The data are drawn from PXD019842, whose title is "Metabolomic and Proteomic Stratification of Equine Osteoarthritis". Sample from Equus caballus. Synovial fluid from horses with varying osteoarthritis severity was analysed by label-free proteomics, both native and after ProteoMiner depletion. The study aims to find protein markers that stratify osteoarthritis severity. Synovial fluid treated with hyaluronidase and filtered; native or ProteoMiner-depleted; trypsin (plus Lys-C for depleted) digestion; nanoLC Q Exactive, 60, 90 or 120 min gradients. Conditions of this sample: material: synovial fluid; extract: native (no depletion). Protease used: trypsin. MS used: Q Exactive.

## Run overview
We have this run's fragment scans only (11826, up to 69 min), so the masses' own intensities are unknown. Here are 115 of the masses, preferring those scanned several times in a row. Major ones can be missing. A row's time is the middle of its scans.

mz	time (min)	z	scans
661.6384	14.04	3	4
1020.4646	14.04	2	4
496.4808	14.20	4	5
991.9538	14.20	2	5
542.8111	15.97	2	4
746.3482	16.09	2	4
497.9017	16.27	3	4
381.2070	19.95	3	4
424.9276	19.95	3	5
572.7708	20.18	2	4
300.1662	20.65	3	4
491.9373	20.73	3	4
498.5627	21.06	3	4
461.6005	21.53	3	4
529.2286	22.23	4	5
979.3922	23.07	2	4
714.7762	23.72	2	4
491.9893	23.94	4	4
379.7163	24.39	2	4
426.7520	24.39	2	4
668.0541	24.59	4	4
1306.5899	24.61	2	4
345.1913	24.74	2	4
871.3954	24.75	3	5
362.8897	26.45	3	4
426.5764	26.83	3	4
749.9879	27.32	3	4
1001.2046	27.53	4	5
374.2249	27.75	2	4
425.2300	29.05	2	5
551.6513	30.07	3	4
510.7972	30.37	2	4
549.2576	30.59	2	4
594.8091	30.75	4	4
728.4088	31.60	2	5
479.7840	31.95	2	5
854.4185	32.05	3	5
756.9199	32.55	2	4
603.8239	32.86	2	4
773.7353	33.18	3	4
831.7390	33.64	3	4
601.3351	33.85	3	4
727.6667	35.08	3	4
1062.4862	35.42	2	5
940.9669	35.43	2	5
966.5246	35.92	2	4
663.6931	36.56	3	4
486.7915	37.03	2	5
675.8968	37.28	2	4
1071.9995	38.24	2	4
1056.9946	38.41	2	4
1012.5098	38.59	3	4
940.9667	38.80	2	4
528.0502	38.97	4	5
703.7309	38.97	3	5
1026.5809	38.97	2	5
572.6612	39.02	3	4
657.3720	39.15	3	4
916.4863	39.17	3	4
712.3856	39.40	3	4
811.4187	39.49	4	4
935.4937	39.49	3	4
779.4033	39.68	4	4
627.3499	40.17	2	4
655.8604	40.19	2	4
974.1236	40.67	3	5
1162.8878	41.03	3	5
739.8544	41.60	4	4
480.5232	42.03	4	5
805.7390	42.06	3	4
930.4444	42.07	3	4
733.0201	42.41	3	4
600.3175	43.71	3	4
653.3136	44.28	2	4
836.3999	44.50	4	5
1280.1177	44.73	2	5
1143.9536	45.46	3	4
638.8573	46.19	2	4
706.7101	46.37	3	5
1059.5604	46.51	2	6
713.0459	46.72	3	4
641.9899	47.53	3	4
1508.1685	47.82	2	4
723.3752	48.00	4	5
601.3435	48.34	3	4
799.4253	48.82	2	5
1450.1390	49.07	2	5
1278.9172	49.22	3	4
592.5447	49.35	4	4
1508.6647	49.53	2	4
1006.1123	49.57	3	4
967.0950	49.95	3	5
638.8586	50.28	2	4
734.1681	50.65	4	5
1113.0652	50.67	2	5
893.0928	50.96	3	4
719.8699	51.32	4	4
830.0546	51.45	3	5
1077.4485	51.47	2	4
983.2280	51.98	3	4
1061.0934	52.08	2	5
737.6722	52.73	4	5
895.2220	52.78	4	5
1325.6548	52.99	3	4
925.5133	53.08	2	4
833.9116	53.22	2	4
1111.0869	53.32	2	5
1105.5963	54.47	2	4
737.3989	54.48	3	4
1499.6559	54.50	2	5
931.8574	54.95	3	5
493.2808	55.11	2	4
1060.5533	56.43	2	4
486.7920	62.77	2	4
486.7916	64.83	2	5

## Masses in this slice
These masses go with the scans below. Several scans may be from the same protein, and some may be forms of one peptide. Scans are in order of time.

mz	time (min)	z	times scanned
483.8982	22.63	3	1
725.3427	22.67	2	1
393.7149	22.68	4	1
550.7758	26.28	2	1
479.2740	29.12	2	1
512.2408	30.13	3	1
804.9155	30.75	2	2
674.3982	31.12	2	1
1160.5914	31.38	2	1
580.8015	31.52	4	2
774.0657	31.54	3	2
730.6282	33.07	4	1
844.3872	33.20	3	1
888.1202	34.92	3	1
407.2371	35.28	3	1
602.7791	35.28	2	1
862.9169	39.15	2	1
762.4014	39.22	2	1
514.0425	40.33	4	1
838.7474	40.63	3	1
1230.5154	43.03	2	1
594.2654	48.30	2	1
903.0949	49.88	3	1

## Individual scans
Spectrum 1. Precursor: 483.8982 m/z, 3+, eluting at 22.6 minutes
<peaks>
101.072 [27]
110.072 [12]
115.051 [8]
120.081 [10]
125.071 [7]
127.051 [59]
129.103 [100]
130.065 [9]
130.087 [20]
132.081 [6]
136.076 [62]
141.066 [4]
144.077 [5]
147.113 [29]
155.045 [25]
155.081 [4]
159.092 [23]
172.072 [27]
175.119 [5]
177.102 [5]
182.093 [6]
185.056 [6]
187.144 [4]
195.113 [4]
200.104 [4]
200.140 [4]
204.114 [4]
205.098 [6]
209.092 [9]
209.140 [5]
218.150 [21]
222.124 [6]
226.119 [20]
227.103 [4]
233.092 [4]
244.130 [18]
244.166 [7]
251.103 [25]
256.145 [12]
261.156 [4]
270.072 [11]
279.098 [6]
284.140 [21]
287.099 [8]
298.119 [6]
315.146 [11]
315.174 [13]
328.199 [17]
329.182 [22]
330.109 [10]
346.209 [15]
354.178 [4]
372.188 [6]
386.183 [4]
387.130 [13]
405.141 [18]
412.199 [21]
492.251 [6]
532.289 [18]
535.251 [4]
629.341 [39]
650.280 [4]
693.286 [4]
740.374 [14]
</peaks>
Explained peaks: y(1) = 147.11, y(2) = 218.15, y(3) = 346.21, y(4) = 532.29, y(5) = 629.34, y(5)^2+ = 315.17, b(2) = 172.07, b(3) = 287.10, b(6) = 693.29, y(1)-H2O = 129.10, y(1)-NH3 = 130.09, y(2)-H2O = 200.14, y(3)-H2O = 328.20, y(3)-NH3 = 329.18, y(6)-NH3 = 740.37, y(8)-NH3^2+ = 492.25, b(2)-NH3 = 155.05, b(3)-NH3 = 270.07, a(2) = 144.08, int DKQ = 372.19, int WQA = 386.18, int QPW = 412.20, int YDKQ = 535.25, imm(Q) = 101.07, imm(Y) = 136.08, imm(W) = 159.09
Suggested sequence: GNDYDKQPWQAK
Estimated confidence: high

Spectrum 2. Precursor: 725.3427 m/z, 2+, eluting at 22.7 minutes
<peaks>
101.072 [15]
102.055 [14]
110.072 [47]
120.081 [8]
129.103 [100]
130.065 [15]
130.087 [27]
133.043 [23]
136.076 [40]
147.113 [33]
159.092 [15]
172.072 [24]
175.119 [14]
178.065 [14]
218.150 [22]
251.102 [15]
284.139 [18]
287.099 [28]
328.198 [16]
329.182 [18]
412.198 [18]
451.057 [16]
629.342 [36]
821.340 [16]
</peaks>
Same neutral mass as scan 1, in a different charge state and at about the same time. The peaks in common include scan 1's b(2), b(3), y(1), y(2) and y(5).
Explained peaks: y(1) = 147.11, y(2) = 218.15, y(5) = 629.34, b(2) = 172.07, b(3) = 287.10, b(7) = 821.34, y(1)-H2O = 129.10, y(1)-NH3 = 130.09, y(3)-H2O = 328.20, y(3)-NH3 = 329.18, int PW = 284.14, int QPW = 412.20, imm(Q) = 101.07, imm(Y) = 136.08, imm(W) = 159.09
Suggested sequence: GNDYDKQPWQAK
Estimated confidence: fairly high

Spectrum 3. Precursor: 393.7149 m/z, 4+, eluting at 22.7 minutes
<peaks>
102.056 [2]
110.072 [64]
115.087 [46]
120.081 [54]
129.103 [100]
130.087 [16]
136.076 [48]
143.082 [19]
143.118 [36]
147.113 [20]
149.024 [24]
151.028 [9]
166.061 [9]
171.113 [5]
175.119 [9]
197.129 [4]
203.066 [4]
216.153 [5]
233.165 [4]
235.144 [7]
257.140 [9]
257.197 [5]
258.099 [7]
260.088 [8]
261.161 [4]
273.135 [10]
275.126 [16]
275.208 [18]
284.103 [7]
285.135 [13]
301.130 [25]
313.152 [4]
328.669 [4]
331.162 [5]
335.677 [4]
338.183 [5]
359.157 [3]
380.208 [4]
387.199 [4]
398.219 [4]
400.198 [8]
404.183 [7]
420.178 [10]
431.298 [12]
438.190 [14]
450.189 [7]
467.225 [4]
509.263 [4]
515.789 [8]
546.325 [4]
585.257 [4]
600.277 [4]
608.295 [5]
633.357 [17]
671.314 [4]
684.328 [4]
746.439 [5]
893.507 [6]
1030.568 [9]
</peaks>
Explained peaks: y(1) = 147.11, y(2) = 275.21, y(4) = 431.30, y(4)^2+ = 216.15, y(5) = 546.33, y(6) = 633.36, y(7) = 746.44, y(8) = 893.51, y(9) = 1030.57, y(9)^2+ = 515.79, b(2) = 143.08, y(1)-H2O = 129.10, y(1)-NH3 = 130.09, y(2)-H2O = 257.20, b(4)-H2O = 387.20, b(6)-H2O^2+ = 331.16, a(2) = 115.09, int AV-CO = 143.12, int AV = 171.11, int SD = 203.07, int FI-CO = 233.17, int HF-CO = 257.14, int SDG = 260.09, int FI = 261.16, int YH-CO = 273.14, int HH = 275.13, int HF = 285.14, int YH = 301.13, int SDGV = 359.16, int HFI = 398.22, int VYH = 400.20, int YHH = 438.19, int YHHF = 585.26, imm(H) = 110.07, imm(F) = 120.08, imm(Y) = 136.08
Suggested sequence: AAVYHHFISDGVKK
Estimated confidence: high

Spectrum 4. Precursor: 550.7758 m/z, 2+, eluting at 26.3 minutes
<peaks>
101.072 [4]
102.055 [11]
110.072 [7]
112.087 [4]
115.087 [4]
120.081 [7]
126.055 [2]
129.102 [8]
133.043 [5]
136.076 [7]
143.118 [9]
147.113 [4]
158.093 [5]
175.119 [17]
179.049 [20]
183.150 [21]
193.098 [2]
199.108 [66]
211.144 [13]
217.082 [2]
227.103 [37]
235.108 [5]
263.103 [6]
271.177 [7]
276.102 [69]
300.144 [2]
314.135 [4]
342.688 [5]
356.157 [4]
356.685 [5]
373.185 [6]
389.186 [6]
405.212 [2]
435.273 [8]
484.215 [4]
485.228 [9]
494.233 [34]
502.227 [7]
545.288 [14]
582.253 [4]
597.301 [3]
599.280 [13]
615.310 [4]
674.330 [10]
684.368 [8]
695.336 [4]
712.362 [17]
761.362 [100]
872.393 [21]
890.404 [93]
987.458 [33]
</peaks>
Explained peaks: y(1) = 179.05, y(2) = 276.10, y(3) = 389.19, y(4) = 545.29, y(5) = 674.33, y(6) = 761.36, y(7) = 890.40, y(8) = 987.46, y(8)^2+ = 494.23, b(2) = 211.14, b(6) = 712.36, b(6)^2+ = 356.69, y(7)-H2O = 872.39, y(8)-H2O^2+ = 485.23, b(6)-NH3 = 695.34, a(2) = 183.15, a(6) = 684.37, int PE-CO = 199.11, int ES = 217.08, int PE = 227.10, int PES = 314.14, int SER = 373.19, int ESER = 502.23, int PESER = 599.28, imm(E) = 102.06, imm(R-NH3) = 112.09, imm(C(cam)) = 133.04
Suggested sequence: LPESERLPC[Carbamidomethyl]
Estimated confidence: high

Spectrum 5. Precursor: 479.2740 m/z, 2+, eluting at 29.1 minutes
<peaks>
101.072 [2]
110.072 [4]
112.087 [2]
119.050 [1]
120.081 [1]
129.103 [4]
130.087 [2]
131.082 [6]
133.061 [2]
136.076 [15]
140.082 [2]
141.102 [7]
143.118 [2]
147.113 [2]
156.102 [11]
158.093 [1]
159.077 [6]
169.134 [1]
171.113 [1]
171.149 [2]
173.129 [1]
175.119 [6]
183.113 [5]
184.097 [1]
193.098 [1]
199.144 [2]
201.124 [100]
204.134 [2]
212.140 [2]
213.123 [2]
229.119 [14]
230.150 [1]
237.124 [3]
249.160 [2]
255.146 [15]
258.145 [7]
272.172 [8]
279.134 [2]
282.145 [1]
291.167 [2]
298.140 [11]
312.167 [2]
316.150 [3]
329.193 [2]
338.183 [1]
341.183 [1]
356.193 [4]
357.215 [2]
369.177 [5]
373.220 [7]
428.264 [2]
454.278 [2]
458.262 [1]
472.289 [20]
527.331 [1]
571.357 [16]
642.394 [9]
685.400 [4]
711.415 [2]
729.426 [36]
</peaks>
Explained peaks: y(1) = 175.12, y(2) = 272.17, y(3) = 373.22, y(4) = 472.29, y(5) = 571.36, y(6) = 642.39, y(7) = 729.43, b(2) = 229.12, b(3) = 316.15, y(1)-NH3 = 158.09, y(2)-NH3 = 255.15, y(3)-NH3 = 356.19, y(4)-H2O = 454.28, y(7)-H2O = 711.42, b(3)-H2O = 298.14, b(4)-H2O = 369.18, a(2) = 201.12, int SA-CO = 131.08, int AV-CO = 143.12, int SA = 159.08, int AV = 171.11, int VV-CO = 171.15, int VV = 199.14, int SAV = 258.15, int SAVV = 357.22, imm(R-NH3) = 112.09
Suggested sequence: DISAVVTPR
Estimated confidence: high

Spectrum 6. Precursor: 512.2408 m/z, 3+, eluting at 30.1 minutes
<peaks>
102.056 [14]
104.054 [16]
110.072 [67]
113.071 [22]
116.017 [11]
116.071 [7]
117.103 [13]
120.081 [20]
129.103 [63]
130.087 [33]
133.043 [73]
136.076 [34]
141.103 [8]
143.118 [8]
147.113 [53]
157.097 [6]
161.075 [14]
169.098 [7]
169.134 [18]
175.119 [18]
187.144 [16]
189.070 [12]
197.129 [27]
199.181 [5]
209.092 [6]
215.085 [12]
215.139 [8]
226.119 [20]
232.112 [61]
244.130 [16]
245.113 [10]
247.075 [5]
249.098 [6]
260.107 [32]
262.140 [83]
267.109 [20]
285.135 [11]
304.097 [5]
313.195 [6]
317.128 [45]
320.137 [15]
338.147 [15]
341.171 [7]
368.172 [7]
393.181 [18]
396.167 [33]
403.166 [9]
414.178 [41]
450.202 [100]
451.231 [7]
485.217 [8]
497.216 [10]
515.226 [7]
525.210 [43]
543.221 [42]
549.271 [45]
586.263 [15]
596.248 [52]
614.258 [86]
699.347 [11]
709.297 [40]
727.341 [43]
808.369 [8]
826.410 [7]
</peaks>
Explained peaks: y(1) = 147.11, y(2) = 262.14, y(3) = 393.18, y(4) = 450.20, y(5) = 549.27, y(6) = 709.30, y(7) = 808.37, b(3) = 414.18, b(4) = 543.22, b(5) = 614.26, b(6) = 727.34, b(7) = 826.41, y(1)-H2O = 129.10, y(1)-NH3 = 130.09, y(2)-H2O = 244.13, y(2)-NH3 = 245.11, b(3)-H2O = 396.17, b(4)-H2O = 525.21, b(5)-H2O = 596.25, a(1) = 102.06, a(4) = 515.23, a(5) = 586.26, a(6) = 699.35, int VG = 157.10, int GM-CO = 161.08, int GM = 189.07, int VC[Carbamidomethyl]-CO = 232.11, int MD = 247.08, int HE-H2O = 249.10, int VC[Carbamidomethyl] = 260.11, int HE = 267.11, int FH = 285.14, int GMD = 304.10, int C[Carbamidomethyl]VG = 317.13, int HEA-H2O = 320.14, int HEA = 338.15, int VGMD = 403.17, int HEAI = 451.23, int FHEA = 485.22, imm(M) = 104.05, imm(H) = 110.07, imm(F) = 120.08, imm(C(cam)) = 133.04
Suggested sequence: EFHEAIVC[Carbamidomethyl]VGMDK
Estimated confidence: high

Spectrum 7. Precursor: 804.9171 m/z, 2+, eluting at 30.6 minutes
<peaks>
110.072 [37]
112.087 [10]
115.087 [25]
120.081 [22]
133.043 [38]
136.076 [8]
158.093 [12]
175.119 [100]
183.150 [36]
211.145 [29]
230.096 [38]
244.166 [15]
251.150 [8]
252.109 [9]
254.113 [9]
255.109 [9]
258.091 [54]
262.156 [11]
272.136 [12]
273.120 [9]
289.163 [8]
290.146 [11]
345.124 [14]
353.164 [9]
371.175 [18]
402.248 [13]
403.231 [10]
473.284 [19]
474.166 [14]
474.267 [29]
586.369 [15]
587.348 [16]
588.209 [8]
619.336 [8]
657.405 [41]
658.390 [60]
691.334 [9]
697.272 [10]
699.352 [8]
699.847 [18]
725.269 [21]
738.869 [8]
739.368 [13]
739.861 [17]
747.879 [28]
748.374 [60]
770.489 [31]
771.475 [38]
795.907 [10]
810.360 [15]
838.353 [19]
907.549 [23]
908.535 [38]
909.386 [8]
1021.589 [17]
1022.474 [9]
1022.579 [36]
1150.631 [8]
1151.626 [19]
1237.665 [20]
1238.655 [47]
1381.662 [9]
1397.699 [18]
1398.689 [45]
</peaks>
Explained peaks: y(1) = 175.12, y(2) = 290.15, y(3) = 403.23, y(4) = 474.27, y(5) = 587.35, y(6) = 658.39, y(7) = 771.48, y(8) = 908.54, y(9) = 1022.58, y(10) = 1151.63, y(11) = 1238.66, y(12) = 1398.69, y(12)^2+ = 699.85, y(13)^2+ = 748.37, b(2) = 211.15, b(3) = 371.18, b(7) = 838.35, b(9) = 1022.47, y(1)-NH3 = 158.09, y(2)-H2O = 272.14, y(2)-NH3 = 273.12, y(12)-NH3 = 1381.66, y(12)-NH3^2+ = 691.33, y(13)-H2O^2+ = 739.37, y(13)-NH3^2+ = 739.86, b(3)-H2O = 353.16, a(2) = 183.15, a(7) = 810.36, p-H2O^2+ = 795.91, int PC[Carbamidomethyl]-CO = 230.10, int HL = 251.15, int NH = 252.11, int PC[Carbamidomethyl] = 258.09, int PC[Carbamidomethyl]S = 345.12, int PC[Carbamidomethyl]SE = 474.17, int PC[Carbamidomethyl]SEN = 588.21, int PC[Carbamidomethyl]SENH = 725.27, imm(H) = 110.07, imm(R-NH3) = 112.09, imm(C(cam)) = 133.04
Suggested sequence: LPC[Carbamidomethyl]SENHLALALN[Deamidated]R
Estimated confidence: fairly high

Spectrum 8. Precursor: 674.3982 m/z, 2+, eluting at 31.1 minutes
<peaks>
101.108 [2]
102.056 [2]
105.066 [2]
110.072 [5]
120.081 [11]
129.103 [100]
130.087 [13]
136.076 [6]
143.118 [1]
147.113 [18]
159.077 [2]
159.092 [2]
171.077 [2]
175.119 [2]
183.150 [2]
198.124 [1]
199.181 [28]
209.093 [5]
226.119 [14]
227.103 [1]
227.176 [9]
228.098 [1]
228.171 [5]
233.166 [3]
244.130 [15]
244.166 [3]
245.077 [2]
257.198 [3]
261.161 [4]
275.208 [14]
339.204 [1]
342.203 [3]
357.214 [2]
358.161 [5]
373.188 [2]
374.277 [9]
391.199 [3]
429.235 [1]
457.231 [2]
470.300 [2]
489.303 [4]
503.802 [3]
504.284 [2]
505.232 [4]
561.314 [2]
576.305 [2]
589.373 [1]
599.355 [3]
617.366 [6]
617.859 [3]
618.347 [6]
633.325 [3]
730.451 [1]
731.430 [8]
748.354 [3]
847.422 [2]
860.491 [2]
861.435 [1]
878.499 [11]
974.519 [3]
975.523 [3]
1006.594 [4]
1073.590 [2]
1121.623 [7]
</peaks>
Explained peaks: y(1) = 147.11, y(2) = 275.21, y(3) = 374.28, y(4) = 489.30, y(5) = 618.35, y(6) = 731.43, y(7) = 878.50, y(8) = 1006.59, y(8)^2+ = 503.80, y(9) = 1121.62, y(9)^2+ = 561.31, y(10)^2+ = 617.86, b(2) = 227.18, b(3) = 342.20, b(4) = 470.30, b(5) = 617.37, b(6) = 730.45, b(8) = 974.52, b(9) = 1073.59, y(1)-H2O = 129.10, y(1)-NH3 = 130.09, y(2)-H2O = 257.20, y(7)-H2O = 860.49, b(5)-H2O = 599.36, b(6)-NH3^2+ = 357.21, a(2) = 199.18, a(5) = 589.37, int VK = 228.17, int FL-CO = 233.17, int DK = 244.13, int ED = 245.08, int FL = 261.16, int LED = 358.16, int DKF = 391.20, int LEDV = 457.23, int LDKF = 504.28, int FLED = 505.23, imm(K) = 101.11, imm(E) = 102.06, imm(F) = 120.08, b(8) 13C = 975.52
Suggested sequence: LLDKFLEDVKK
Estimated confidence: high

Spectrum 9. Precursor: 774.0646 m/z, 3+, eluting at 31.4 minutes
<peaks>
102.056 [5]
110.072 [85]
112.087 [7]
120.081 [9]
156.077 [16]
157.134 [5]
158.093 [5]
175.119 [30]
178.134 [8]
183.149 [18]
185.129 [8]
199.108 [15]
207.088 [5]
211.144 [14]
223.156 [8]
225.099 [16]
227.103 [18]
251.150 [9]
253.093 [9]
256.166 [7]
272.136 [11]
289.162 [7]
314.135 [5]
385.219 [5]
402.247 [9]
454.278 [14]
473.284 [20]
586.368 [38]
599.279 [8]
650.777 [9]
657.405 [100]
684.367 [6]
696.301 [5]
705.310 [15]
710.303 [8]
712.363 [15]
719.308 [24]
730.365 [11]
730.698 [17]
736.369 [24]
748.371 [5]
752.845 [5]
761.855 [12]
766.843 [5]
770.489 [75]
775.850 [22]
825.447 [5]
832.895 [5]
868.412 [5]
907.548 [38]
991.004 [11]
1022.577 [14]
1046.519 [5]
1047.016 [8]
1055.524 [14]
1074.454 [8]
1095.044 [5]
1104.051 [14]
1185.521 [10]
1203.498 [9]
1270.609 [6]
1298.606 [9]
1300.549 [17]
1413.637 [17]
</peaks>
Relative to scan 7, this peptide measures about 711.35 Da heavier. The peaks in common include scan 7's b(2), y(1), y(9) and y(13)^2+. Shifted by that mass, divided by the ion's charge: that scan's y(12)^2+ to 1055.52 (y(18)^2+ here).
Explained peaks: y(1) = 175.12, y(2) = 289.16, y(3) = 402.25, y(4) = 473.28, y(5) = 586.37, y(6) = 657.41, y(7) = 770.49, y(8) = 907.55, y(8)^2+ = 454.28, y(9) = 1022.58, y(13)^2+ = 748.37, y(17)^2+ = 991.00, y(18)^2+ = 1055.52, y(19)^2+ = 1104.05, y(19)^3+ = 736.37, b(2) = 211.14, b(6) = 712.36, b(7) = 825.45, b(11) = 1298.61, b(12) = 1413.64, b(13)^2+ = 775.85, y(1)-NH3 = 158.09, y(2)-NH3 = 272.14, y(3)-NH3 = 385.22, y(18)-H2O^2+ = 1046.52, y(18)-NH3^2+ = 1047.02, y(19)-H2O^2+ = 1095.04, b(13)-H2O^2+ = 766.84, a(2) = 183.15, a(6) = 684.37, a(11) = 1270.61, int LA-CO = 157.13, int LA = 185.13, int PE-CO = 199.11, int HL-CO = 223.16, int N[Deamidated]H-CO = 225.10, int PE = 227.10, int HL = 251.15, int N[Deamidated]H = 253.09, int ALA = 256.17, int PES = 314.14, int PESER = 599.28, imm(E) = 102.06, imm(H) = 110.07, imm(R-NH3) = 112.09
Suggested sequence: LPESERLPC[Carbamidomethyl]SEN[Deamidated]HLALALNR
Estimated confidence: high

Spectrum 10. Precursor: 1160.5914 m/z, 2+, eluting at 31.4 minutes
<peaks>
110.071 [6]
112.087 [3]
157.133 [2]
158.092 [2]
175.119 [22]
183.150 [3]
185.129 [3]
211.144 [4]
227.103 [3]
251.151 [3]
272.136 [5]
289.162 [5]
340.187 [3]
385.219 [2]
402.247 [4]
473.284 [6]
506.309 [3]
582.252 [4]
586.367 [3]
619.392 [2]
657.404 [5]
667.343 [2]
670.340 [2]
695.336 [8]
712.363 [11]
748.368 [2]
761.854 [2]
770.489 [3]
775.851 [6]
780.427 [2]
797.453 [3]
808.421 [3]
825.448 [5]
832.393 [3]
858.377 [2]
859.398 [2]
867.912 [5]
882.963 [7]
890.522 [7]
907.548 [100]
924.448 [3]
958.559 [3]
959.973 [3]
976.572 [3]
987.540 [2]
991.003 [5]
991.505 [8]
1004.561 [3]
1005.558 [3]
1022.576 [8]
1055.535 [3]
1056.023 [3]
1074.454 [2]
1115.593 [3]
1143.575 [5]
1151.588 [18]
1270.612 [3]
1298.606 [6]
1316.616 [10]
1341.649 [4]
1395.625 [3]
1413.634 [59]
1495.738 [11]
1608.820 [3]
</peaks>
Same neutral mass as scan 9, in a different charge state and at about the same time. Shared peaks include that scan's y(4), y(5), y(6), y(7), y(8), y(9), y(13)^2+ and y(17)^2+.
Explained peaks: y(1) = 175.12, y(2) = 289.16, y(3) = 402.25, y(4) = 473.28, y(5) = 586.37, y(6) = 657.40, y(7) = 770.49, y(8) = 907.55, y(9) = 1022.58, y(13) = 1495.74, y(13)^2+ = 748.37, y(14) = 1608.82, y(15)^2+ = 882.96, y(17)^2+ = 991.00, b(2) = 211.14, b(3) = 340.19, b(6) = 712.36, b(7) = 825.45, b(11) = 1298.61, b(12) = 1413.63, b(13)^2+ = 775.85, b(14)^2+ = 832.39, b(15)^2+ = 867.91, b(16)^2+ = 924.45, b(17)^2+ = 959.97, y(1)-NH3 = 158.09, y(2)-NH3 = 272.14, y(3)-NH3 = 385.22, y(8)-NH3 = 890.52, y(9)-NH3 = 1005.56, b(6)-NH3 = 695.34, b(7)-NH3 = 808.42, b(12)-H2O = 1395.63, b(15)-NH3^2+ = 859.40, a(2) = 183.15, a(7) = 797.45, a(11) = 1270.61, p-H2O^2+ = 1151.59, int LA-CO = 157.13, int LA = 185.13, int PE = 227.10, int HL = 251.15, imm(H) = 110.07, imm(R-NH3) = 112.09, y(17)^2+ 13C = 991.51
Suggested sequence: LPESERLPC[Carbamidomethyl]SEN[Deamidated]HLALALNR
Estimated confidence: high

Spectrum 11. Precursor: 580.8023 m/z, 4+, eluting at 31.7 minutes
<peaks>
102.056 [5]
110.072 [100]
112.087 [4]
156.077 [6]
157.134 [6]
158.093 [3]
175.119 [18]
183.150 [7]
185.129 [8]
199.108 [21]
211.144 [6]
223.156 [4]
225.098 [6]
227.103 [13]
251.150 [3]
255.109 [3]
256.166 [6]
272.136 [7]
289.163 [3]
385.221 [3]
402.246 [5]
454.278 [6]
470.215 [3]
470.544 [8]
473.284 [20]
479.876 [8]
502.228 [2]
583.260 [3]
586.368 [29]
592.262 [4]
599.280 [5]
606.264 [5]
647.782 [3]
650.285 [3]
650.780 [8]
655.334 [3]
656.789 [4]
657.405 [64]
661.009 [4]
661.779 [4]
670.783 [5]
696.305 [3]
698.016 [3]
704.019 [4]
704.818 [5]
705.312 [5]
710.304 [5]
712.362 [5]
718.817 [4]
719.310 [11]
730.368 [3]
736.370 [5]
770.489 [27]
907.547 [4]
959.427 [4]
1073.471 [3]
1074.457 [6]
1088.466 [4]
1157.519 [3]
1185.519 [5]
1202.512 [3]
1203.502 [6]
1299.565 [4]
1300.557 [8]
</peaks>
Explained peaks: y(1) = 175.12, y(2) = 289.16, y(3) = 402.25, y(4) = 473.28, y(5) = 586.37, y(6) = 657.41, y(7) = 770.49, y(8) = 907.55, y(8)^2+ = 454.28, b(2) = 211.14, b(6) = 712.36, y(1)-NH3 = 158.09, y(2)-NH3 = 272.14, y(3)-NH3 = 385.22, a(2) = 183.15, int LA-CO = 157.13, int LA = 185.13, int PE-CO = 199.11, int HL-CO = 223.16, int PE = 227.10, int HL = 251.15, int ALA = 256.17, int ESER = 502.23, int PESER = 599.28, imm(E) = 102.06, imm(H) = 110.07, imm(R-NH3) = 112.09
Suggested sequence: LPESERLPC[Carbamidomethyl]SENHLALALNR at M+1
Estimated confidence: low
Other possibilities: LPESERLPC[Carbamidomethyl]SEN[Deamidated]HLALALNR (very low)
Deamidation and a 13C precursor both add about 1 Da.

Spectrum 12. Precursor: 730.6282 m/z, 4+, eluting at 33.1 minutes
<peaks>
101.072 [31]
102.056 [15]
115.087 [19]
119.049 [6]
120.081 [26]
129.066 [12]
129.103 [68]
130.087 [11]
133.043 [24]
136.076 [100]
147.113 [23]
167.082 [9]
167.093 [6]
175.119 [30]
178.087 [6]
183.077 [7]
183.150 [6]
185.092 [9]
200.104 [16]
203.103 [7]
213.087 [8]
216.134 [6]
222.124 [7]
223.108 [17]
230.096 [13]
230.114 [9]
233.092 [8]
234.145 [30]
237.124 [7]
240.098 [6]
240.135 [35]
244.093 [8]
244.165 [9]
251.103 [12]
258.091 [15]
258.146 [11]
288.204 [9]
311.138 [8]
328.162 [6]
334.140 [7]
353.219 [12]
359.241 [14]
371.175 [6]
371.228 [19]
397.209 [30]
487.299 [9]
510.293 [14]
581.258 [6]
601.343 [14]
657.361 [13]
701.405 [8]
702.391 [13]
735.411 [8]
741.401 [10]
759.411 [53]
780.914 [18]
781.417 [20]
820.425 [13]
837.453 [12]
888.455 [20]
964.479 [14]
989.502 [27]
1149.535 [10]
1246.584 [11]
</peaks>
Explained peaks: y(1) = 175.12, y(2) = 288.20, y(3) = 359.24, y(4) = 487.30, y(5) = 601.34, y(6) = 702.39, y(7) = 759.41, y(8) = 888.46, y(9) = 989.50, y(10) = 1149.54, y(11) = 1246.58, b(2) = 258.15, b(3) = 371.23, b(7) = 820.43, b(13)^2+ = 780.91, b(14)^2+ = 837.45, y(7)-H2O = 741.40, b(2)-H2O = 240.14, b(3)-H2O = 353.22, a(1) = 102.06, int QA = 200.10, int PC[Carbamidomethyl]-CO = 230.10, int QT = 230.11, int PC[Carbamidomethyl] = 258.09, int PIC[Carbamidomethyl] = 371.18, imm(Q) = 101.07, imm(C(cam)) = 133.04, imm(Y) = 136.08, b(13)^2+ 13C = 781.42
Suggested sequence: EKLTYGQTLRPIC[Carbamidomethyl]LPC[Carbamidomethyl]TEGTNQALR
Estimated confidence: high
Another precursor seems to contribute: YSTTQAQQDSDGSYFLYSK, charge 3, m/z 730.33; its peaks: y(1) = 147.11, y(2) = 234.15, b(2) = 251.10, y(3) = 397.21, y(4) = 510.29, b(5) = 581.26, y(5) = 657.36, y(8) = 964.48

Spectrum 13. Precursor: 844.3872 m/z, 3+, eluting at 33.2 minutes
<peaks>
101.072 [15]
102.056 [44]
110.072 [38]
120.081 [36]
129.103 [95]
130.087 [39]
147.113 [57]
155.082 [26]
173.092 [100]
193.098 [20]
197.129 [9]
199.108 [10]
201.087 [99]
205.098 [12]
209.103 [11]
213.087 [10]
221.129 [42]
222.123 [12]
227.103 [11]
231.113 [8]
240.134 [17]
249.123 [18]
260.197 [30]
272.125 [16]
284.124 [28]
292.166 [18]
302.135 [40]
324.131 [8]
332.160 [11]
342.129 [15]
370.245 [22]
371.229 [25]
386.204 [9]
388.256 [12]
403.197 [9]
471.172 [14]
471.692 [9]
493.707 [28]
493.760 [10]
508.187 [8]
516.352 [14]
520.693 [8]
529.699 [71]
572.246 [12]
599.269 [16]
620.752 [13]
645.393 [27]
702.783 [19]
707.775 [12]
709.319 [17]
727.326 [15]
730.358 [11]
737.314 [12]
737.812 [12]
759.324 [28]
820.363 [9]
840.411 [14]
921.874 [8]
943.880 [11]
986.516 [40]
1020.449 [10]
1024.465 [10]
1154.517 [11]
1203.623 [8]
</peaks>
Explained peaks: y(1) = 147.11, y(2) = 260.20, y(3) = 388.26, y(4) = 516.35, y(5) = 645.39, y(8) = 986.52, y(8)^2+ = 493.76, b(2) = 201.09, b(3) = 302.14, b(9)^2+ = 529.70, b(16)^2+ = 943.88, y(1)-H2O = 129.10, y(1)-NH3 = 130.09, y(3)-H2O = 370.25, y(3)-NH3 = 371.23, b(3)-H2O = 284.12, b(9)-H2O^2+ = 520.69, b(12)-H2O^2+ = 707.78, a(2) = 173.09, int PE-CO = 199.11, int HA = 209.10, int TF-CO = 221.13, int PE = 227.10, int TF-H2O = 231.11, int TF = 249.12, int PED = 342.13, int EKQ = 386.20, int PEDE = 471.17, int PEDEK = 599.27, int PEDEKQ = 727.33, imm(Q) = 101.07, imm(E) = 102.06, imm(H) = 110.07, imm(F) = 120.08
Suggested sequence: AETFTFHADIC[Carbamidomethyl]TLPEDEKQIK, carrying a calcium ion in place of two protons (+37.947 Da) at an undetermined site
Estimated confidence: low

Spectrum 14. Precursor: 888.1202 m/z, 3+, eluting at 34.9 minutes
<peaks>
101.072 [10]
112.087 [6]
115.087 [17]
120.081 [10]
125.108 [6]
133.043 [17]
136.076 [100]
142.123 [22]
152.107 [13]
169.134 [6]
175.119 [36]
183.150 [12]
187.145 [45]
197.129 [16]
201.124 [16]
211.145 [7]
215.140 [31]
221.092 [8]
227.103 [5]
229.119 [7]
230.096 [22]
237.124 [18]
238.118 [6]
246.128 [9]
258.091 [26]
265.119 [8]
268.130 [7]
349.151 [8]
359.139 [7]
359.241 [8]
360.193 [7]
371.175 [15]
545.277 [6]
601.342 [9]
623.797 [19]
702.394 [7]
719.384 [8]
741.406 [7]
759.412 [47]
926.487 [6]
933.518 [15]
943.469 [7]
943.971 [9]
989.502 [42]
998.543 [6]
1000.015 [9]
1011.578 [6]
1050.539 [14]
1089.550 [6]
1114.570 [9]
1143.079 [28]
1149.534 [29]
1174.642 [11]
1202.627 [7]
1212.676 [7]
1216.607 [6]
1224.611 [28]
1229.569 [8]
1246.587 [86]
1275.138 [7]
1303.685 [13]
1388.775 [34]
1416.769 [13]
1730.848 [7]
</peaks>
Relative to scan 12, the neutral mass is about 257.14 Da lighter. The peaks in common include scan 12's y(1), y(3), y(5), y(6), y(7), y(9), y(10) and y(11).
Explained peaks: y(1) = 175.12, y(3) = 359.24, y(5) = 601.34, y(6) = 702.39, y(7) = 759.41, y(9) = 989.50, y(10) = 1149.53, y(11) = 1246.59, y(11)^2+ = 623.80, y(16)^2+ = 943.47, y(17)^2+ = 1000.02, y(18)^2+ = 1050.54, y(19)^2+ = 1114.57, y(20)^2+ = 1143.08, y(21)^2+ = 1224.61, y(22)^2+ = 1275.14, b(2) = 215.14, b(8) = 933.52, b(11) = 1303.69, b(12) = 1416.77, y(7)-H2O = 741.41, y(11)-NH3 = 1229.57, b(2)-H2O = 197.13, b(3)-H2O = 360.19, b(5)-H2O = 545.28, b(16)-NH3^2+ = 943.97, a(2) = 187.15, a(12) = 1388.78, int PI-CO = 183.15, int PI = 211.15, int YG = 221.09, int PC[Carbamidomethyl]-CO = 230.10, int TY-CO = 237.12, int PC[Carbamidomethyl] = 258.09, int TY = 265.12, int YGQ = 349.15, int PC[Carbamidomethyl]T = 359.14, int PIC[Carbamidomethyl] = 371.18, imm(Q) = 101.07, imm(R-NH3) = 112.09, imm(C(cam)) = 133.04, imm(Y) = 136.08
Suggested sequence: LTYGQTLRPIC[Carbamidomethyl]LPC[Carbamidomethyl]TEGTNQALR
Estimated confidence: high

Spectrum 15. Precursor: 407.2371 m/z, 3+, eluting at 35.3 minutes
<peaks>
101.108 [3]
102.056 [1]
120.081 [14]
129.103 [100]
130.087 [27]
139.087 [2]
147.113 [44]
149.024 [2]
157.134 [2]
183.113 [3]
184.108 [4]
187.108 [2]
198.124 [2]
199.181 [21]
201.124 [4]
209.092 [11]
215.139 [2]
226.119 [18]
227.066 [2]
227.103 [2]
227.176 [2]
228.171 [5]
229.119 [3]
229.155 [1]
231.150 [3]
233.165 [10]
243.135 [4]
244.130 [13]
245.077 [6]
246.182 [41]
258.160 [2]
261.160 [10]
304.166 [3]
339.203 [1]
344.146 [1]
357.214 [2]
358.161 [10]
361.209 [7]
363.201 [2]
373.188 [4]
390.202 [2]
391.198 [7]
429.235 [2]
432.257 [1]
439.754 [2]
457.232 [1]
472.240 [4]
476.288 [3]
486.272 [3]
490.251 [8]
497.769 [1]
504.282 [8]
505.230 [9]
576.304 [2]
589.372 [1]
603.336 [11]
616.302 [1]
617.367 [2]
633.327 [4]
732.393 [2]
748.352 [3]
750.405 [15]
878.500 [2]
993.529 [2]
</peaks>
Relative to scan 8, this peptide measures about 128.09 Da lighter. The peaks in common include scan 8's b(2), b(5) and y(1). Shifted by that mass: scan 8's y(3) to 246.18 (y(2) here), y(4) to 361.21 (y(3) here), y(5) to 490.25 (y(4) here), y(6) to 603.34 (y(5) here), y(7) to 750.41 (y(6) here).
Explained peaks: y(1) = 147.11, y(2) = 246.18, y(3) = 361.21, y(4) = 490.25, y(5) = 603.34, y(6) = 750.41, y(7) = 878.50, y(7)^2+ = 439.75, y(8) = 993.53, b(2) = 227.18, b(5) = 617.37, y(1)-H2O = 129.10, y(1)-NH3 = 130.09, y(2)-H2O = 228.17, y(2)-NH3 = 229.16, y(4)-H2O = 472.24, y(6)-H2O = 732.39, b(6)-NH3^2+ = 357.21, a(2) = 199.18, a(5) = 589.37, int LD-CO = 201.12, int LE-CO = 215.14, int ED-H2O = 227.07, int LD = 229.12, int FL-CO = 233.17, int LE = 243.14, int DK = 244.13, int ED = 245.08, int FL = 261.16, int EDV = 344.15, int LED = 358.16, int FLE = 390.20, int DKF = 391.20, int LEDV = 457.23, int LDKF = 504.28, int FLED = 505.23, imm(K) = 101.11, imm(E) = 102.06, imm(F) = 120.08
Suggested sequence: LLDKFLEDVK
Estimated confidence: high

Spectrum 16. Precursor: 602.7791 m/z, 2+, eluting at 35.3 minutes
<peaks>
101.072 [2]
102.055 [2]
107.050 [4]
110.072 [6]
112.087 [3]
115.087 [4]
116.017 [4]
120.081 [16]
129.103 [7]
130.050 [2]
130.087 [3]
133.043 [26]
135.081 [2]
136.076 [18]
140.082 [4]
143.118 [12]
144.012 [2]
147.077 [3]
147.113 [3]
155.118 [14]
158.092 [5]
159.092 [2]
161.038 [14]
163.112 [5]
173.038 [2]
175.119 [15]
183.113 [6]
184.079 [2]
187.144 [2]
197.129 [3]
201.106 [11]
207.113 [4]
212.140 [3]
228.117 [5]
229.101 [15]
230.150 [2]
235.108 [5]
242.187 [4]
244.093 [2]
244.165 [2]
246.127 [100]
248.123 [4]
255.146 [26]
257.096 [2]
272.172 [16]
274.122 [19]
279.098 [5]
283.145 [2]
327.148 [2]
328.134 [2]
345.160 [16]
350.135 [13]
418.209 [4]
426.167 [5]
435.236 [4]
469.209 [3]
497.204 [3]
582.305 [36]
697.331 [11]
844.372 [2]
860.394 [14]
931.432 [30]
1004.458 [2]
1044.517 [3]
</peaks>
Explained peaks: y(1) = 175.12, y(2) = 272.17, y(3) = 435.24, y(4) = 582.31, y(5) = 697.33, y(6) = 860.39, y(7) = 931.43, y(8) = 1044.52, b(2) = 274.12, b(3) = 345.16, y(1)-NH3 = 158.09, y(2)-NH3 = 255.15, y(3)-NH3 = 418.21, y(4)-NH3^2+ = 283.15, b(3)-H2O = 327.15, a(1) = 133.04, a(2) = 246.13, int AY-CO = 207.11, int AY = 235.11, int YD = 279.10, int AYD = 350.14, int YDF = 426.17, int AYDF = 497.20, imm(R-NH3) = 112.09, imm(F) = 120.08, imm(Y) = 136.08
Suggested sequence: C[Carbamidomethyl]LAYDFYPR
Estimated confidence: high

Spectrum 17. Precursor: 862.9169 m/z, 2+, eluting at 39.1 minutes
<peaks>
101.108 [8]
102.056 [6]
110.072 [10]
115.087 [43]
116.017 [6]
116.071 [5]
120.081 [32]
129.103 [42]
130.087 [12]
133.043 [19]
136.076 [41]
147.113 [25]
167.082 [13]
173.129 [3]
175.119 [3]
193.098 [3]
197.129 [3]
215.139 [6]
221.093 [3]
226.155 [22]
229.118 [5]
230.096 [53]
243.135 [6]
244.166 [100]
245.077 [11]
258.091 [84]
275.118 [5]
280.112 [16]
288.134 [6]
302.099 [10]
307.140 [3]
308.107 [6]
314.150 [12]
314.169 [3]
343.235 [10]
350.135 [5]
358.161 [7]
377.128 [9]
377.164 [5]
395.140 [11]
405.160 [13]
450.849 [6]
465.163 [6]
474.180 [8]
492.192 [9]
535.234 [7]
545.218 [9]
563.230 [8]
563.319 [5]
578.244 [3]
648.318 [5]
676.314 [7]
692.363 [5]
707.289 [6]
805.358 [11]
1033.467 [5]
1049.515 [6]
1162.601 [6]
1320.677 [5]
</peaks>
Explained peaks: y(1) = 147.11, y(2) = 244.17, y(3) = 343.24, y(5) = 563.32, y(6) = 692.36, y(9) = 1049.52, y(10) = 1162.60, y(12) = 1320.68, b(2) = 258.09, b(3) = 405.16, b(4) = 492.19, b(5) = 563.23, b(6) = 676.31, b(7) = 805.36, b(9) = 1033.47, y(1)-H2O = 129.10, y(1)-NH3 = 130.09, y(2)-H2O = 226.16, b(4)-H2O = 474.18, b(5)-H2O = 545.22, a(2) = 230.10, a(3) = 377.16, a(5) = 535.23, a(6) = 648.32, int GY-CO = 193.10, int VP = 197.13, int LE-CO = 215.14, int GY = 221.09, int LD = 229.12, int LE = 243.14, int DE = 245.08, int C[Carbamidomethyl]F-CO = 280.11, int DEG = 302.10, int C[Carbamidomethyl]F = 308.11, int ALE = 314.17, int EGY = 350.14, int ELD = 358.16, int C[Carbamidomethyl]FS-H2O = 377.13, int C[Carbamidomethyl]FS = 395.14, int DEGY = 465.16, imm(K) = 101.11, imm(E) = 102.06, imm(F) = 120.08, imm(C(cam)) = 133.04, imm(Y) = 136.08
Suggested sequence: PC[Carbamidomethyl]FSALELDEGYVPK
Estimated confidence: high

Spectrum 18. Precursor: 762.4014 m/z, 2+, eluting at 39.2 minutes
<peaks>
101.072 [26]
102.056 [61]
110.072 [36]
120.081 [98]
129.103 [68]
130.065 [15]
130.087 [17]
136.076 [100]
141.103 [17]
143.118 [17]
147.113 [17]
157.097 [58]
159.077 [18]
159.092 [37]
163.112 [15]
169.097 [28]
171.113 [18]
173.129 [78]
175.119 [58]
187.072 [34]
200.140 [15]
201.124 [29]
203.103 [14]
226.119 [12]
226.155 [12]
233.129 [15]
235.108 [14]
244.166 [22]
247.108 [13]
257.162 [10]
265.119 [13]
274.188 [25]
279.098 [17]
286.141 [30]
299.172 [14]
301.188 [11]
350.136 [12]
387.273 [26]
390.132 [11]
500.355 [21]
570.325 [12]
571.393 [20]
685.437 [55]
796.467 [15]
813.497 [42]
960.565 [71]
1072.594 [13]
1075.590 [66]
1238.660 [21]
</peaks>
Explained peaks: y(1) = 175.12, y(2) = 274.19, y(3) = 387.27, y(4) = 500.36, y(5) = 571.39, y(6) = 685.44, y(7) = 813.50, y(8) = 960.57, y(9) = 1075.59, y(10) = 1238.66, b(2) = 157.10, b(3) = 286.14, y(2)-NH3 = 257.16, y(7)-NH3 = 796.47, a(2) = 129.10, int GE-CO = 159.08, int GE = 187.07, int YD = 279.10, int NAL = 299.17, int GEY = 350.14, imm(Q) = 101.07, imm(E) = 102.06, imm(F) = 120.08, imm(Y) = 136.08
Suggested sequence: VGEYDFQNALIVR
Estimated confidence: high

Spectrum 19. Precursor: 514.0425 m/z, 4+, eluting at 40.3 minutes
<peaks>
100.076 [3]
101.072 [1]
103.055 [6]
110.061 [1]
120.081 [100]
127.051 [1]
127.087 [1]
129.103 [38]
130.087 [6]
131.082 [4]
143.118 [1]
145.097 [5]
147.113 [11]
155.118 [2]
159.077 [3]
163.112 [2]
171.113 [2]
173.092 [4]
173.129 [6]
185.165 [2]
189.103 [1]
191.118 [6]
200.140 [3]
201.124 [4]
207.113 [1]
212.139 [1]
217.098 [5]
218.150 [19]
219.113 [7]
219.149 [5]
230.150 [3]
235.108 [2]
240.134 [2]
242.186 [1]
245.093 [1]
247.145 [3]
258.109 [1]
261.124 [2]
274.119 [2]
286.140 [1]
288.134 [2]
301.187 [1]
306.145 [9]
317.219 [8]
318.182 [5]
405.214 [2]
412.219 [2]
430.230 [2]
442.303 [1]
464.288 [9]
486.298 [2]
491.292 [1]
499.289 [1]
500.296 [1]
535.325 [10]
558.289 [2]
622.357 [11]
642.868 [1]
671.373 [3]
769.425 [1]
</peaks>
Explained peaks: y(1) = 147.11, y(2) = 218.15, y(3) = 317.22, y(4) = 464.29, y(5) = 535.33, y(6) = 622.36, y(7) = 769.43, y(14)^3+ = 499.29, b(2) = 173.09, b(3) = 301.19, b(4) = 430.23, b(5) = 558.29, b(6) = 671.37, b(9)^2+ = 500.30, b(12)^2+ = 642.87, y(1)-H2O = 129.10, y(1)-NH3 = 130.09, y(2)-H2O = 200.14, y(2)-NH3 = 201.12, b(4)-H2O = 412.22, b(9)-H2O^2+ = 491.29, a(2) = 145.10, int SA-CO = 131.08, int LG-CO = 143.12, int SA = 159.08, int LG = 171.11, int AF-CO = 191.12, int FS-CO = 207.11, int TK-H2O = 212.14, int FS-H2O = 217.10, int AF = 219.11, int FV-CO = 219.15, int TK = 230.15, int FS = 235.11, int LK = 242.19, int FV = 247.15, int EQ = 258.11, int LGN[Deamidated] = 286.14, int FSA-H2O = 288.13, int FSA = 306.15, int AFV = 318.18, int SAFV = 405.21, int LKTV = 442.30, imm(Q) = 101.07, imm(F) = 120.08
Suggested sequence: ATKEQLKTVLGN[Deamidated]FSAFVAK
Estimated confidence: low
Other possibilities: ATKEQLKTVLGNFSAFVAK at M+1 (low)
Deamidation and a 13C precursor both add about 1 Da.

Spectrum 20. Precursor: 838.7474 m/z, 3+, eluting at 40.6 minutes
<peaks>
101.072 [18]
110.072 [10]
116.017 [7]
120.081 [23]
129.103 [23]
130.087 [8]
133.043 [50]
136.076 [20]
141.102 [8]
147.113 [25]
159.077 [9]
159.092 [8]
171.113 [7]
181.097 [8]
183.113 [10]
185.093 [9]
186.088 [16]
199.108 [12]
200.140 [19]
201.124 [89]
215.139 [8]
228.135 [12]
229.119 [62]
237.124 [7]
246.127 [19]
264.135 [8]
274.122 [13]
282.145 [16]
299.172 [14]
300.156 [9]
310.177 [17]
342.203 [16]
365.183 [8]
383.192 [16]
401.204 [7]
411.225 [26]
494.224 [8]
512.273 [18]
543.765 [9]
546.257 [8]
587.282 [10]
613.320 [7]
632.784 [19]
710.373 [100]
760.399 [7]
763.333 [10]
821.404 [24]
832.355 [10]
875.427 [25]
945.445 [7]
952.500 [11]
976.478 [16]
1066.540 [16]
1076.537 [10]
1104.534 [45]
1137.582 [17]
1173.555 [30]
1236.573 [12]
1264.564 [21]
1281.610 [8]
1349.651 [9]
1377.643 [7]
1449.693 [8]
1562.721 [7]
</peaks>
Explained peaks: y(1) = 147.11, y(2) = 310.18, y(3) = 411.23, y(4) = 512.27, y(5) = 613.32, y(6) = 710.37, b(2) = 229.12, b(3) = 342.20, b(6) = 760.40, b(7) = 875.43, b(8) = 976.48, b(9) = 1104.53, b(10) = 1264.56, b(10)^2+ = 632.78, b(11) = 1377.64, b(13) = 1562.72, y(1)-H2O = 129.10, y(1)-NH3 = 130.09, y(7)-NH3 = 821.40, b(9)-H2O^2+ = 543.77, a(2) = 201.12, a(9) = 1076.54, a(10) = 1236.57, a(11) = 1349.65, int PT-CO = 171.11, int PT-H2O = 181.10, int AN = 186.09, int PT = 199.11, int NL-CO = 200.14, int NL = 228.14, int C[Carbamidomethyl]L-CO = 246.13, int C[Carbamidomethyl]L = 274.12, int PTT-H2O = 282.15, int LAN = 299.17, int PTT = 300.16, int PTTT = 401.20, imm(Q) = 101.07, imm(F) = 120.08, imm(C(cam)) = 133.04, imm(Y) = 136.08
Suggested sequence: DLLFRDDTQC[Carbamidomethyl]LANLQPTTTYK at M+1
Estimated confidence: fairly high

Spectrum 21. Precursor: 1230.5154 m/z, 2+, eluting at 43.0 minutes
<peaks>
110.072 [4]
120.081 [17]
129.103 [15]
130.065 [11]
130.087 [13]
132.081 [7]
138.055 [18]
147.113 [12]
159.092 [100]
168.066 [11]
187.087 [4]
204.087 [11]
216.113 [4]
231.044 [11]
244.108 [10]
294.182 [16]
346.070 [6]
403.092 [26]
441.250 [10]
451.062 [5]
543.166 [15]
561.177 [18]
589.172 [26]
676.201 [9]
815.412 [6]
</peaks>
Explained peaks: y(1) = 147.11, y(2) = 294.18, y(3) = 441.25, y(7) = 815.41, b(2) = 231.04, b(3) = 346.07, b(4) = 403.09, b(5) = 589.17, b(6) = 676.20, y(1)-H2O = 129.10, y(1)-NH3 = 130.09, a(5) = 561.18, int GW-CO = 216.11, int GW = 244.11, imm(H) = 110.07, imm(F) = 120.08, imm(W) = 159.09
Suggested sequence: C[Pyro-carbamidomethyl]SDGWSSDATTLDEHGAM[Oxidation]VFFK
Estimated confidence: low

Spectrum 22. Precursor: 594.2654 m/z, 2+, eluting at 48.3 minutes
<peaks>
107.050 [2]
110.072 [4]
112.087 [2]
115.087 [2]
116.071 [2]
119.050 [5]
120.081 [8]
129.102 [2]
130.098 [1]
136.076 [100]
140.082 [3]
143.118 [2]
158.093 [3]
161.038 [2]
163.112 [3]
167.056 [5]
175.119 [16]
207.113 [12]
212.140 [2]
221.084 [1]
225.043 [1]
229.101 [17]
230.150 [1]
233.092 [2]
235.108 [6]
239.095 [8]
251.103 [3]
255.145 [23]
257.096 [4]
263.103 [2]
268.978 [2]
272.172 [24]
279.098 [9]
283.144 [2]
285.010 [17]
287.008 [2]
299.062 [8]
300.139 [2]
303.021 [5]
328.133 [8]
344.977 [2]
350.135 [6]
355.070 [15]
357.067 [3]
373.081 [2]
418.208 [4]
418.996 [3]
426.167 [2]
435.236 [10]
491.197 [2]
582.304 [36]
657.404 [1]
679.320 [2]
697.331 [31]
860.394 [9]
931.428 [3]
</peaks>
Against scan 16, this peptide measures about 17.03 Da lighter. Recurring here: scan 16's y(1), y(2), y(3), y(4), y(5), y(6) and y(7). Moved by the same mass: scan 16's b(2) to 257.10, b(3) to 328.13.
Explained peaks: y(1) = 175.12, y(2) = 272.17, y(3) = 435.24, y(4) = 582.30, y(5) = 697.33, y(6) = 860.39, y(7) = 931.43, b(2) = 257.10, b(3) = 328.13, b(4) = 491.20, y(1)-NH3 = 158.09, y(2)-NH3 = 255.15, y(3)-NH3 = 418.21, y(4)-NH3^2+ = 283.14, y(5)-H2O = 679.32, a(2) = 229.10, a(3) = 300.14, int AY-CO = 207.11, int AY = 235.11, int YD-CO = 251.10, int DF = 263.10, int YD = 279.10, int AYD = 350.14, int YDF = 426.17, imm(R-NH3) = 112.09, imm(F) = 120.08, imm(Y) = 136.08
Suggested sequence: C[Pyro-carbamidomethyl]LAYDFYPR
Estimated confidence: medium

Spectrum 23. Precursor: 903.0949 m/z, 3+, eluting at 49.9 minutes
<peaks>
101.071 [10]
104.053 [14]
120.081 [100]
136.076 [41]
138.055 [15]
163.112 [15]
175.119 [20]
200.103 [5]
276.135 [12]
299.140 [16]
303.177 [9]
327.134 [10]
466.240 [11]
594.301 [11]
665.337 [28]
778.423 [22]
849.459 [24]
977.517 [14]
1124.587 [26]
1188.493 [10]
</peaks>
Explained peaks: y(1) = 175.12, y(2) = 303.18, y(3) = 466.24, y(4) = 594.30, y(5) = 665.34, y(6) = 778.42, y(7) = 849.46, y(8) = 977.52, y(9) = 1124.59, b(2) = 327.13, b(12)-H2O = 1188.49, a(2) = 299.14, int QA = 200.10, int FQ = 276.14, imm(Q) = 101.07, imm(M) = 104.05, imm(F) = 120.08, imm(Y) = 136.08
Suggested sequence: YYGGGYGSTQATFMVFQALAQYQR
Estimated confidence: fairly high

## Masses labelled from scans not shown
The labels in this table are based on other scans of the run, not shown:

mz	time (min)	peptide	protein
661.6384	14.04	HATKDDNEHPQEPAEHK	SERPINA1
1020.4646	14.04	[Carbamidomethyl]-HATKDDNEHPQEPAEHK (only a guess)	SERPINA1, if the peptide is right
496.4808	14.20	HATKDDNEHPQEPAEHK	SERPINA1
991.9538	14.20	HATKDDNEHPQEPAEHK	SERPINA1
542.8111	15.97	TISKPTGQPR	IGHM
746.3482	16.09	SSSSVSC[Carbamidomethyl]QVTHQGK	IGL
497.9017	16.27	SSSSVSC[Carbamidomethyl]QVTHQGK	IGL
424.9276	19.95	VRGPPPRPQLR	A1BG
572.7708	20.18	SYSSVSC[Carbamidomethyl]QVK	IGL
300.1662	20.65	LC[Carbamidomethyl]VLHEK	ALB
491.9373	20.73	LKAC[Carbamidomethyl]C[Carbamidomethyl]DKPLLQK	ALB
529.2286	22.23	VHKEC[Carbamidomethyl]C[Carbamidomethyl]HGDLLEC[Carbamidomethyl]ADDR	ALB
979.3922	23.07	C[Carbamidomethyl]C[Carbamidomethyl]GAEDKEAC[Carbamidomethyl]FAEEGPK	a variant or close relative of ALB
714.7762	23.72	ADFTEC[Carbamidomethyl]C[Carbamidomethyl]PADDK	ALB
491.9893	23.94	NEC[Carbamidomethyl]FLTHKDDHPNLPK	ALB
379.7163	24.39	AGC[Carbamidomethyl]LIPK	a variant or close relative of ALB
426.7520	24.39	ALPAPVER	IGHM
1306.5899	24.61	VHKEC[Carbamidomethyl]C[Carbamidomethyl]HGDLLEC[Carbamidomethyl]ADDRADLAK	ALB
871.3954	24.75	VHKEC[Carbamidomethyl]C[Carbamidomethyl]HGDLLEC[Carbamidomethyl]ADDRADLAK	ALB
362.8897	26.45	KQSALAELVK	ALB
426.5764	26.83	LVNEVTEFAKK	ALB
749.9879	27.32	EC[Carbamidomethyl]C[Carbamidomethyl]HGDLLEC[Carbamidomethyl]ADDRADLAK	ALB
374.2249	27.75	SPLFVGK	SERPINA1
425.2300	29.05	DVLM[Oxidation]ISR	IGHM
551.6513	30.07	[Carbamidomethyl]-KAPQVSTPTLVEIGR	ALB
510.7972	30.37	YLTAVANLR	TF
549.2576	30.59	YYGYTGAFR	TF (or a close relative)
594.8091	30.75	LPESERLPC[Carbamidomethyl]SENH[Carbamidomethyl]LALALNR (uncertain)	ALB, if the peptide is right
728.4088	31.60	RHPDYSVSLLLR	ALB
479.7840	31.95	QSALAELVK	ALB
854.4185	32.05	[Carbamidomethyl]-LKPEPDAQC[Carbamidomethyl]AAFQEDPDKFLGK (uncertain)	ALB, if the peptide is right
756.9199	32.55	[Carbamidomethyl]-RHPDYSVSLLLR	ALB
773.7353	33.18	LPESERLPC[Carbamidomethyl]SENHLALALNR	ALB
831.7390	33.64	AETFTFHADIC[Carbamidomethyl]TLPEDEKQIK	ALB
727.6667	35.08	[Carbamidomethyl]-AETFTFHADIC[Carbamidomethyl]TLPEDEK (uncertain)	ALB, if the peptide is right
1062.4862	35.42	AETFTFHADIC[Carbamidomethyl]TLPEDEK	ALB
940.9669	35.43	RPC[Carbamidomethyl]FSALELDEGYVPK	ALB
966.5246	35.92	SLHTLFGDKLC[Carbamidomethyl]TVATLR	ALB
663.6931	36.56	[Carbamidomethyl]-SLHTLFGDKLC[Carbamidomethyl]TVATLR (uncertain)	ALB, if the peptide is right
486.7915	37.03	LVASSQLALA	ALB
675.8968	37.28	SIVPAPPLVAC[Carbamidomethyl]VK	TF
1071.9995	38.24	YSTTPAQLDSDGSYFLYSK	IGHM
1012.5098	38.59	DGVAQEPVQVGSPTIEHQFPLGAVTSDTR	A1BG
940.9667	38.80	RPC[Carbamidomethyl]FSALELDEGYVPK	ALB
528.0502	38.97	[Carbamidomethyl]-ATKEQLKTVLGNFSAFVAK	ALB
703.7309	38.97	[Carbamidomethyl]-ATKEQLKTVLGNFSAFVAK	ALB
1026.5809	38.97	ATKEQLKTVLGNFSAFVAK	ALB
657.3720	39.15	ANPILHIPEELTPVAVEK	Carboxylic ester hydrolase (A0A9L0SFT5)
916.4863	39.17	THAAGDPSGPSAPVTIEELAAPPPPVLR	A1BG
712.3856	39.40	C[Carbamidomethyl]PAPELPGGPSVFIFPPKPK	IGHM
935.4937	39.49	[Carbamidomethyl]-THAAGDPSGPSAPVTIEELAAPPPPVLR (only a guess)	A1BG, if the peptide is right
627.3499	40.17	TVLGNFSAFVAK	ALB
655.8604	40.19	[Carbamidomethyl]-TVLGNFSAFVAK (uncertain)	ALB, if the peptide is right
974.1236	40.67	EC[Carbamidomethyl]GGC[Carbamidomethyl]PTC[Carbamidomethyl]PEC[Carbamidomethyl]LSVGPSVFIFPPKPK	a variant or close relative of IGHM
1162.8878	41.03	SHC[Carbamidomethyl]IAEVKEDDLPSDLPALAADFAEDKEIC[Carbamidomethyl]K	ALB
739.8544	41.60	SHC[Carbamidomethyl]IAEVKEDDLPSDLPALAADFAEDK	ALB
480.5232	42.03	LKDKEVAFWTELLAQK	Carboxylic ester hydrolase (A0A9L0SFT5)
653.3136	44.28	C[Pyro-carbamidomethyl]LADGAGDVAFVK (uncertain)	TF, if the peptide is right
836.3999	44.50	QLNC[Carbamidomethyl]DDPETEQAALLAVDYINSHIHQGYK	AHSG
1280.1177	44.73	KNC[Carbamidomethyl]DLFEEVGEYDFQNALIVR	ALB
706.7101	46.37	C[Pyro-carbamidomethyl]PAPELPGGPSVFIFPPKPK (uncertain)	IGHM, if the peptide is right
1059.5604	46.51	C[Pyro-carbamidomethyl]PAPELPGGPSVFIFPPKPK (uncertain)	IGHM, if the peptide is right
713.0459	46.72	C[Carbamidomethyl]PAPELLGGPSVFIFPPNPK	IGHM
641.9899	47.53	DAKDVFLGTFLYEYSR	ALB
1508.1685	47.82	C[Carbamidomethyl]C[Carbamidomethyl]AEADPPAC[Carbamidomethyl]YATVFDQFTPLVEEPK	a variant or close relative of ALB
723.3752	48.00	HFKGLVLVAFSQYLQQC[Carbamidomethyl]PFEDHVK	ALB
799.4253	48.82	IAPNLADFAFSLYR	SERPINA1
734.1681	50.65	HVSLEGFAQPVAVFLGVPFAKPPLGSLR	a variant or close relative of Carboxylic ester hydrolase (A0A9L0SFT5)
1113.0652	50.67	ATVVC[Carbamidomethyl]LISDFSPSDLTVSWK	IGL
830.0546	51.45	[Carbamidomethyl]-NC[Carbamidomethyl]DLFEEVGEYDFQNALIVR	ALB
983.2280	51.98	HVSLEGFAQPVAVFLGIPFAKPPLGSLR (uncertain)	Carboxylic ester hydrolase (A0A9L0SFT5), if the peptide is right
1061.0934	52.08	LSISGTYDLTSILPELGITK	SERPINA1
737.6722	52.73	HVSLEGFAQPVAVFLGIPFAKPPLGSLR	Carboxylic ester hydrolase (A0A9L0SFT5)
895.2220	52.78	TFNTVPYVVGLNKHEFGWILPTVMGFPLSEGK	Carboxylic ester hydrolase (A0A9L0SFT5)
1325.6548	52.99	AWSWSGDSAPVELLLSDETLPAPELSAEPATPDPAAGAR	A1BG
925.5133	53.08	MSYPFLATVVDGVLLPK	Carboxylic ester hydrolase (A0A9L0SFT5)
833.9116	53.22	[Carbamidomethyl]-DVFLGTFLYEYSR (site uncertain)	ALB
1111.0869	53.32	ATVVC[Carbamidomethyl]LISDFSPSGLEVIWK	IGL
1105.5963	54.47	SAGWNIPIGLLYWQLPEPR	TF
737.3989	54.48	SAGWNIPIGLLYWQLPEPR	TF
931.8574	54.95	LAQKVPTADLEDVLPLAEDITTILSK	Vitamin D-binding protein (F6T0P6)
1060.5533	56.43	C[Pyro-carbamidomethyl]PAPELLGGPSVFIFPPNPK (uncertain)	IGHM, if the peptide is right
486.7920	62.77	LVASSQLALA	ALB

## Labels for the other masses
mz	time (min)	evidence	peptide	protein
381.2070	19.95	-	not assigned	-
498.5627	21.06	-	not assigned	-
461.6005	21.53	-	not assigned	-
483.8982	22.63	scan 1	GNDYDKQPWQAK	CFB
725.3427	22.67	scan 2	GNDYDKQPWQAK	CFB
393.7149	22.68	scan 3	AAVYHHFISDGVKK	a variant or close relative of Complement C3 (A0A9L0RG95)
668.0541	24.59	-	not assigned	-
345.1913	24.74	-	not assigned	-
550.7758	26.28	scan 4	LPESERLPC[Carbamidomethyl]	ALB
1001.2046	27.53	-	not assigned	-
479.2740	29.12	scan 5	DISAVVTPR	CFB
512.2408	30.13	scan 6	EFHEAIVC[Carbamidomethyl]VGMDK	Lipocalin/cytosolic fatty-acid binding domain-containing protein (A0A9L0RPN5)
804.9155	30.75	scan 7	LPC[Carbamidomethyl]SENHLALALN[Deamidated]R	ALB
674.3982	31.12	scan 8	LLDKFLEDVKK	Alpha-1-antiproteinase 2 (P38029)
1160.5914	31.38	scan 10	LPESERLPC[Carbamidomethyl]SEN[Deamidated]HLALALNR	ALB
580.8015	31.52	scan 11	LPESERLPC[Carbamidomethyl]SENHLALALNR at M+1 (uncertain)	ALB
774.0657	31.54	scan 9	LPESERLPC[Carbamidomethyl]SEN[Deamidated]HLALALNR	ALB
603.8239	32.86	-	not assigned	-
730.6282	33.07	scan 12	EKLTYGQTLRPIC[Carbamidomethyl]LPC[Carbamidomethyl]TEGTNQALR	CFB
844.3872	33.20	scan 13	AETFTFHADIC[Carbamidomethyl]TLPEDEKQIK with a calcium ion in place of two protons (+37.947 Da) (unlocalised) (only a guess)	ALB, if the peptide is right
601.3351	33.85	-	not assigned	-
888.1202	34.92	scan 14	LTYGQTLRPIC[Carbamidomethyl]LPC[Carbamidomethyl]TEGTNQALR	CFB
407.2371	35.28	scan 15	LLDKFLEDVK	Alpha-1-antiproteinase 2 (P38029)
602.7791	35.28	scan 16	C[Carbamidomethyl]LAYDFYPR	AZGP1
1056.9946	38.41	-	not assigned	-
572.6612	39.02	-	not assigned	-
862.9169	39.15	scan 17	PC[Carbamidomethyl]FSALELDEGYVPK	ALB
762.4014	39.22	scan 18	VGEYDFQNALIVR	ALB
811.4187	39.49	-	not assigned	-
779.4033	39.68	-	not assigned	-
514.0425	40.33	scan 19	ATKEQLKTVLGN[Deamidated]FSAFVAK (uncertain)	ALB
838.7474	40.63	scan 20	DLLFRDDTQC[Carbamidomethyl]LANLQPTTTYK at M+1	TF
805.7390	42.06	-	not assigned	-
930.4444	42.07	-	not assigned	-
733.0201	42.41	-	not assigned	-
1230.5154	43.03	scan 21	C[Pyro-carbamidomethyl]SDGWSSDATTLDEHGAM[Oxidation]VFFK (only a guess)	HPX, if the peptide is right
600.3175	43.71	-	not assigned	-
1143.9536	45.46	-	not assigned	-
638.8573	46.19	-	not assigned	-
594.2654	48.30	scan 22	C[Pyro-carbamidomethyl]LAYDFYPR (uncertain)	AZGP1, if the peptide is right
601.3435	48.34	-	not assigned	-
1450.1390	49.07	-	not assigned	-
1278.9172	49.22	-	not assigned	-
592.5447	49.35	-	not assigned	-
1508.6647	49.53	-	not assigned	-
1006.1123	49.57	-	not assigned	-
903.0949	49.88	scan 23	YYGGGYGSTQATFMVFQALAQYQR	a variant or close relative of Complement C3 (A0A9L0RG95)
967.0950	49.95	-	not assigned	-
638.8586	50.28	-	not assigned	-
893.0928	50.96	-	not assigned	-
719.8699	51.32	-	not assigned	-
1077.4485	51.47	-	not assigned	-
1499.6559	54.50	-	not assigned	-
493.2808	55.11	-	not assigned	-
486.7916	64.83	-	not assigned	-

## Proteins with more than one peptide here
- Scans 1, 2, 5, 12 and 14: 4 peptides of Complement factor B (CFB, A0A3Q2IDD2). These scans cover residues 487-498, 584-608 and 675-683 of its 768 residues.
- Scans 3 and 23: 2 peptides of Complement C3 (C3, A0A9L0RG95) or of its close relatives.
- Scans 4, 7, 9, 10, 11, 17, 18 and 19: 6 peptides of Albumin (ALB, P35747). These scans cover residues 421-433, 463-482, 509-523 and 562-580 of its 607 residues. Scan 13 may belong here too.
- Scans 8 and 15: 2 peptides of Alpha-1-antiproteinase 2 (P38029). These scans cover residues 153-163 of its 421 residues.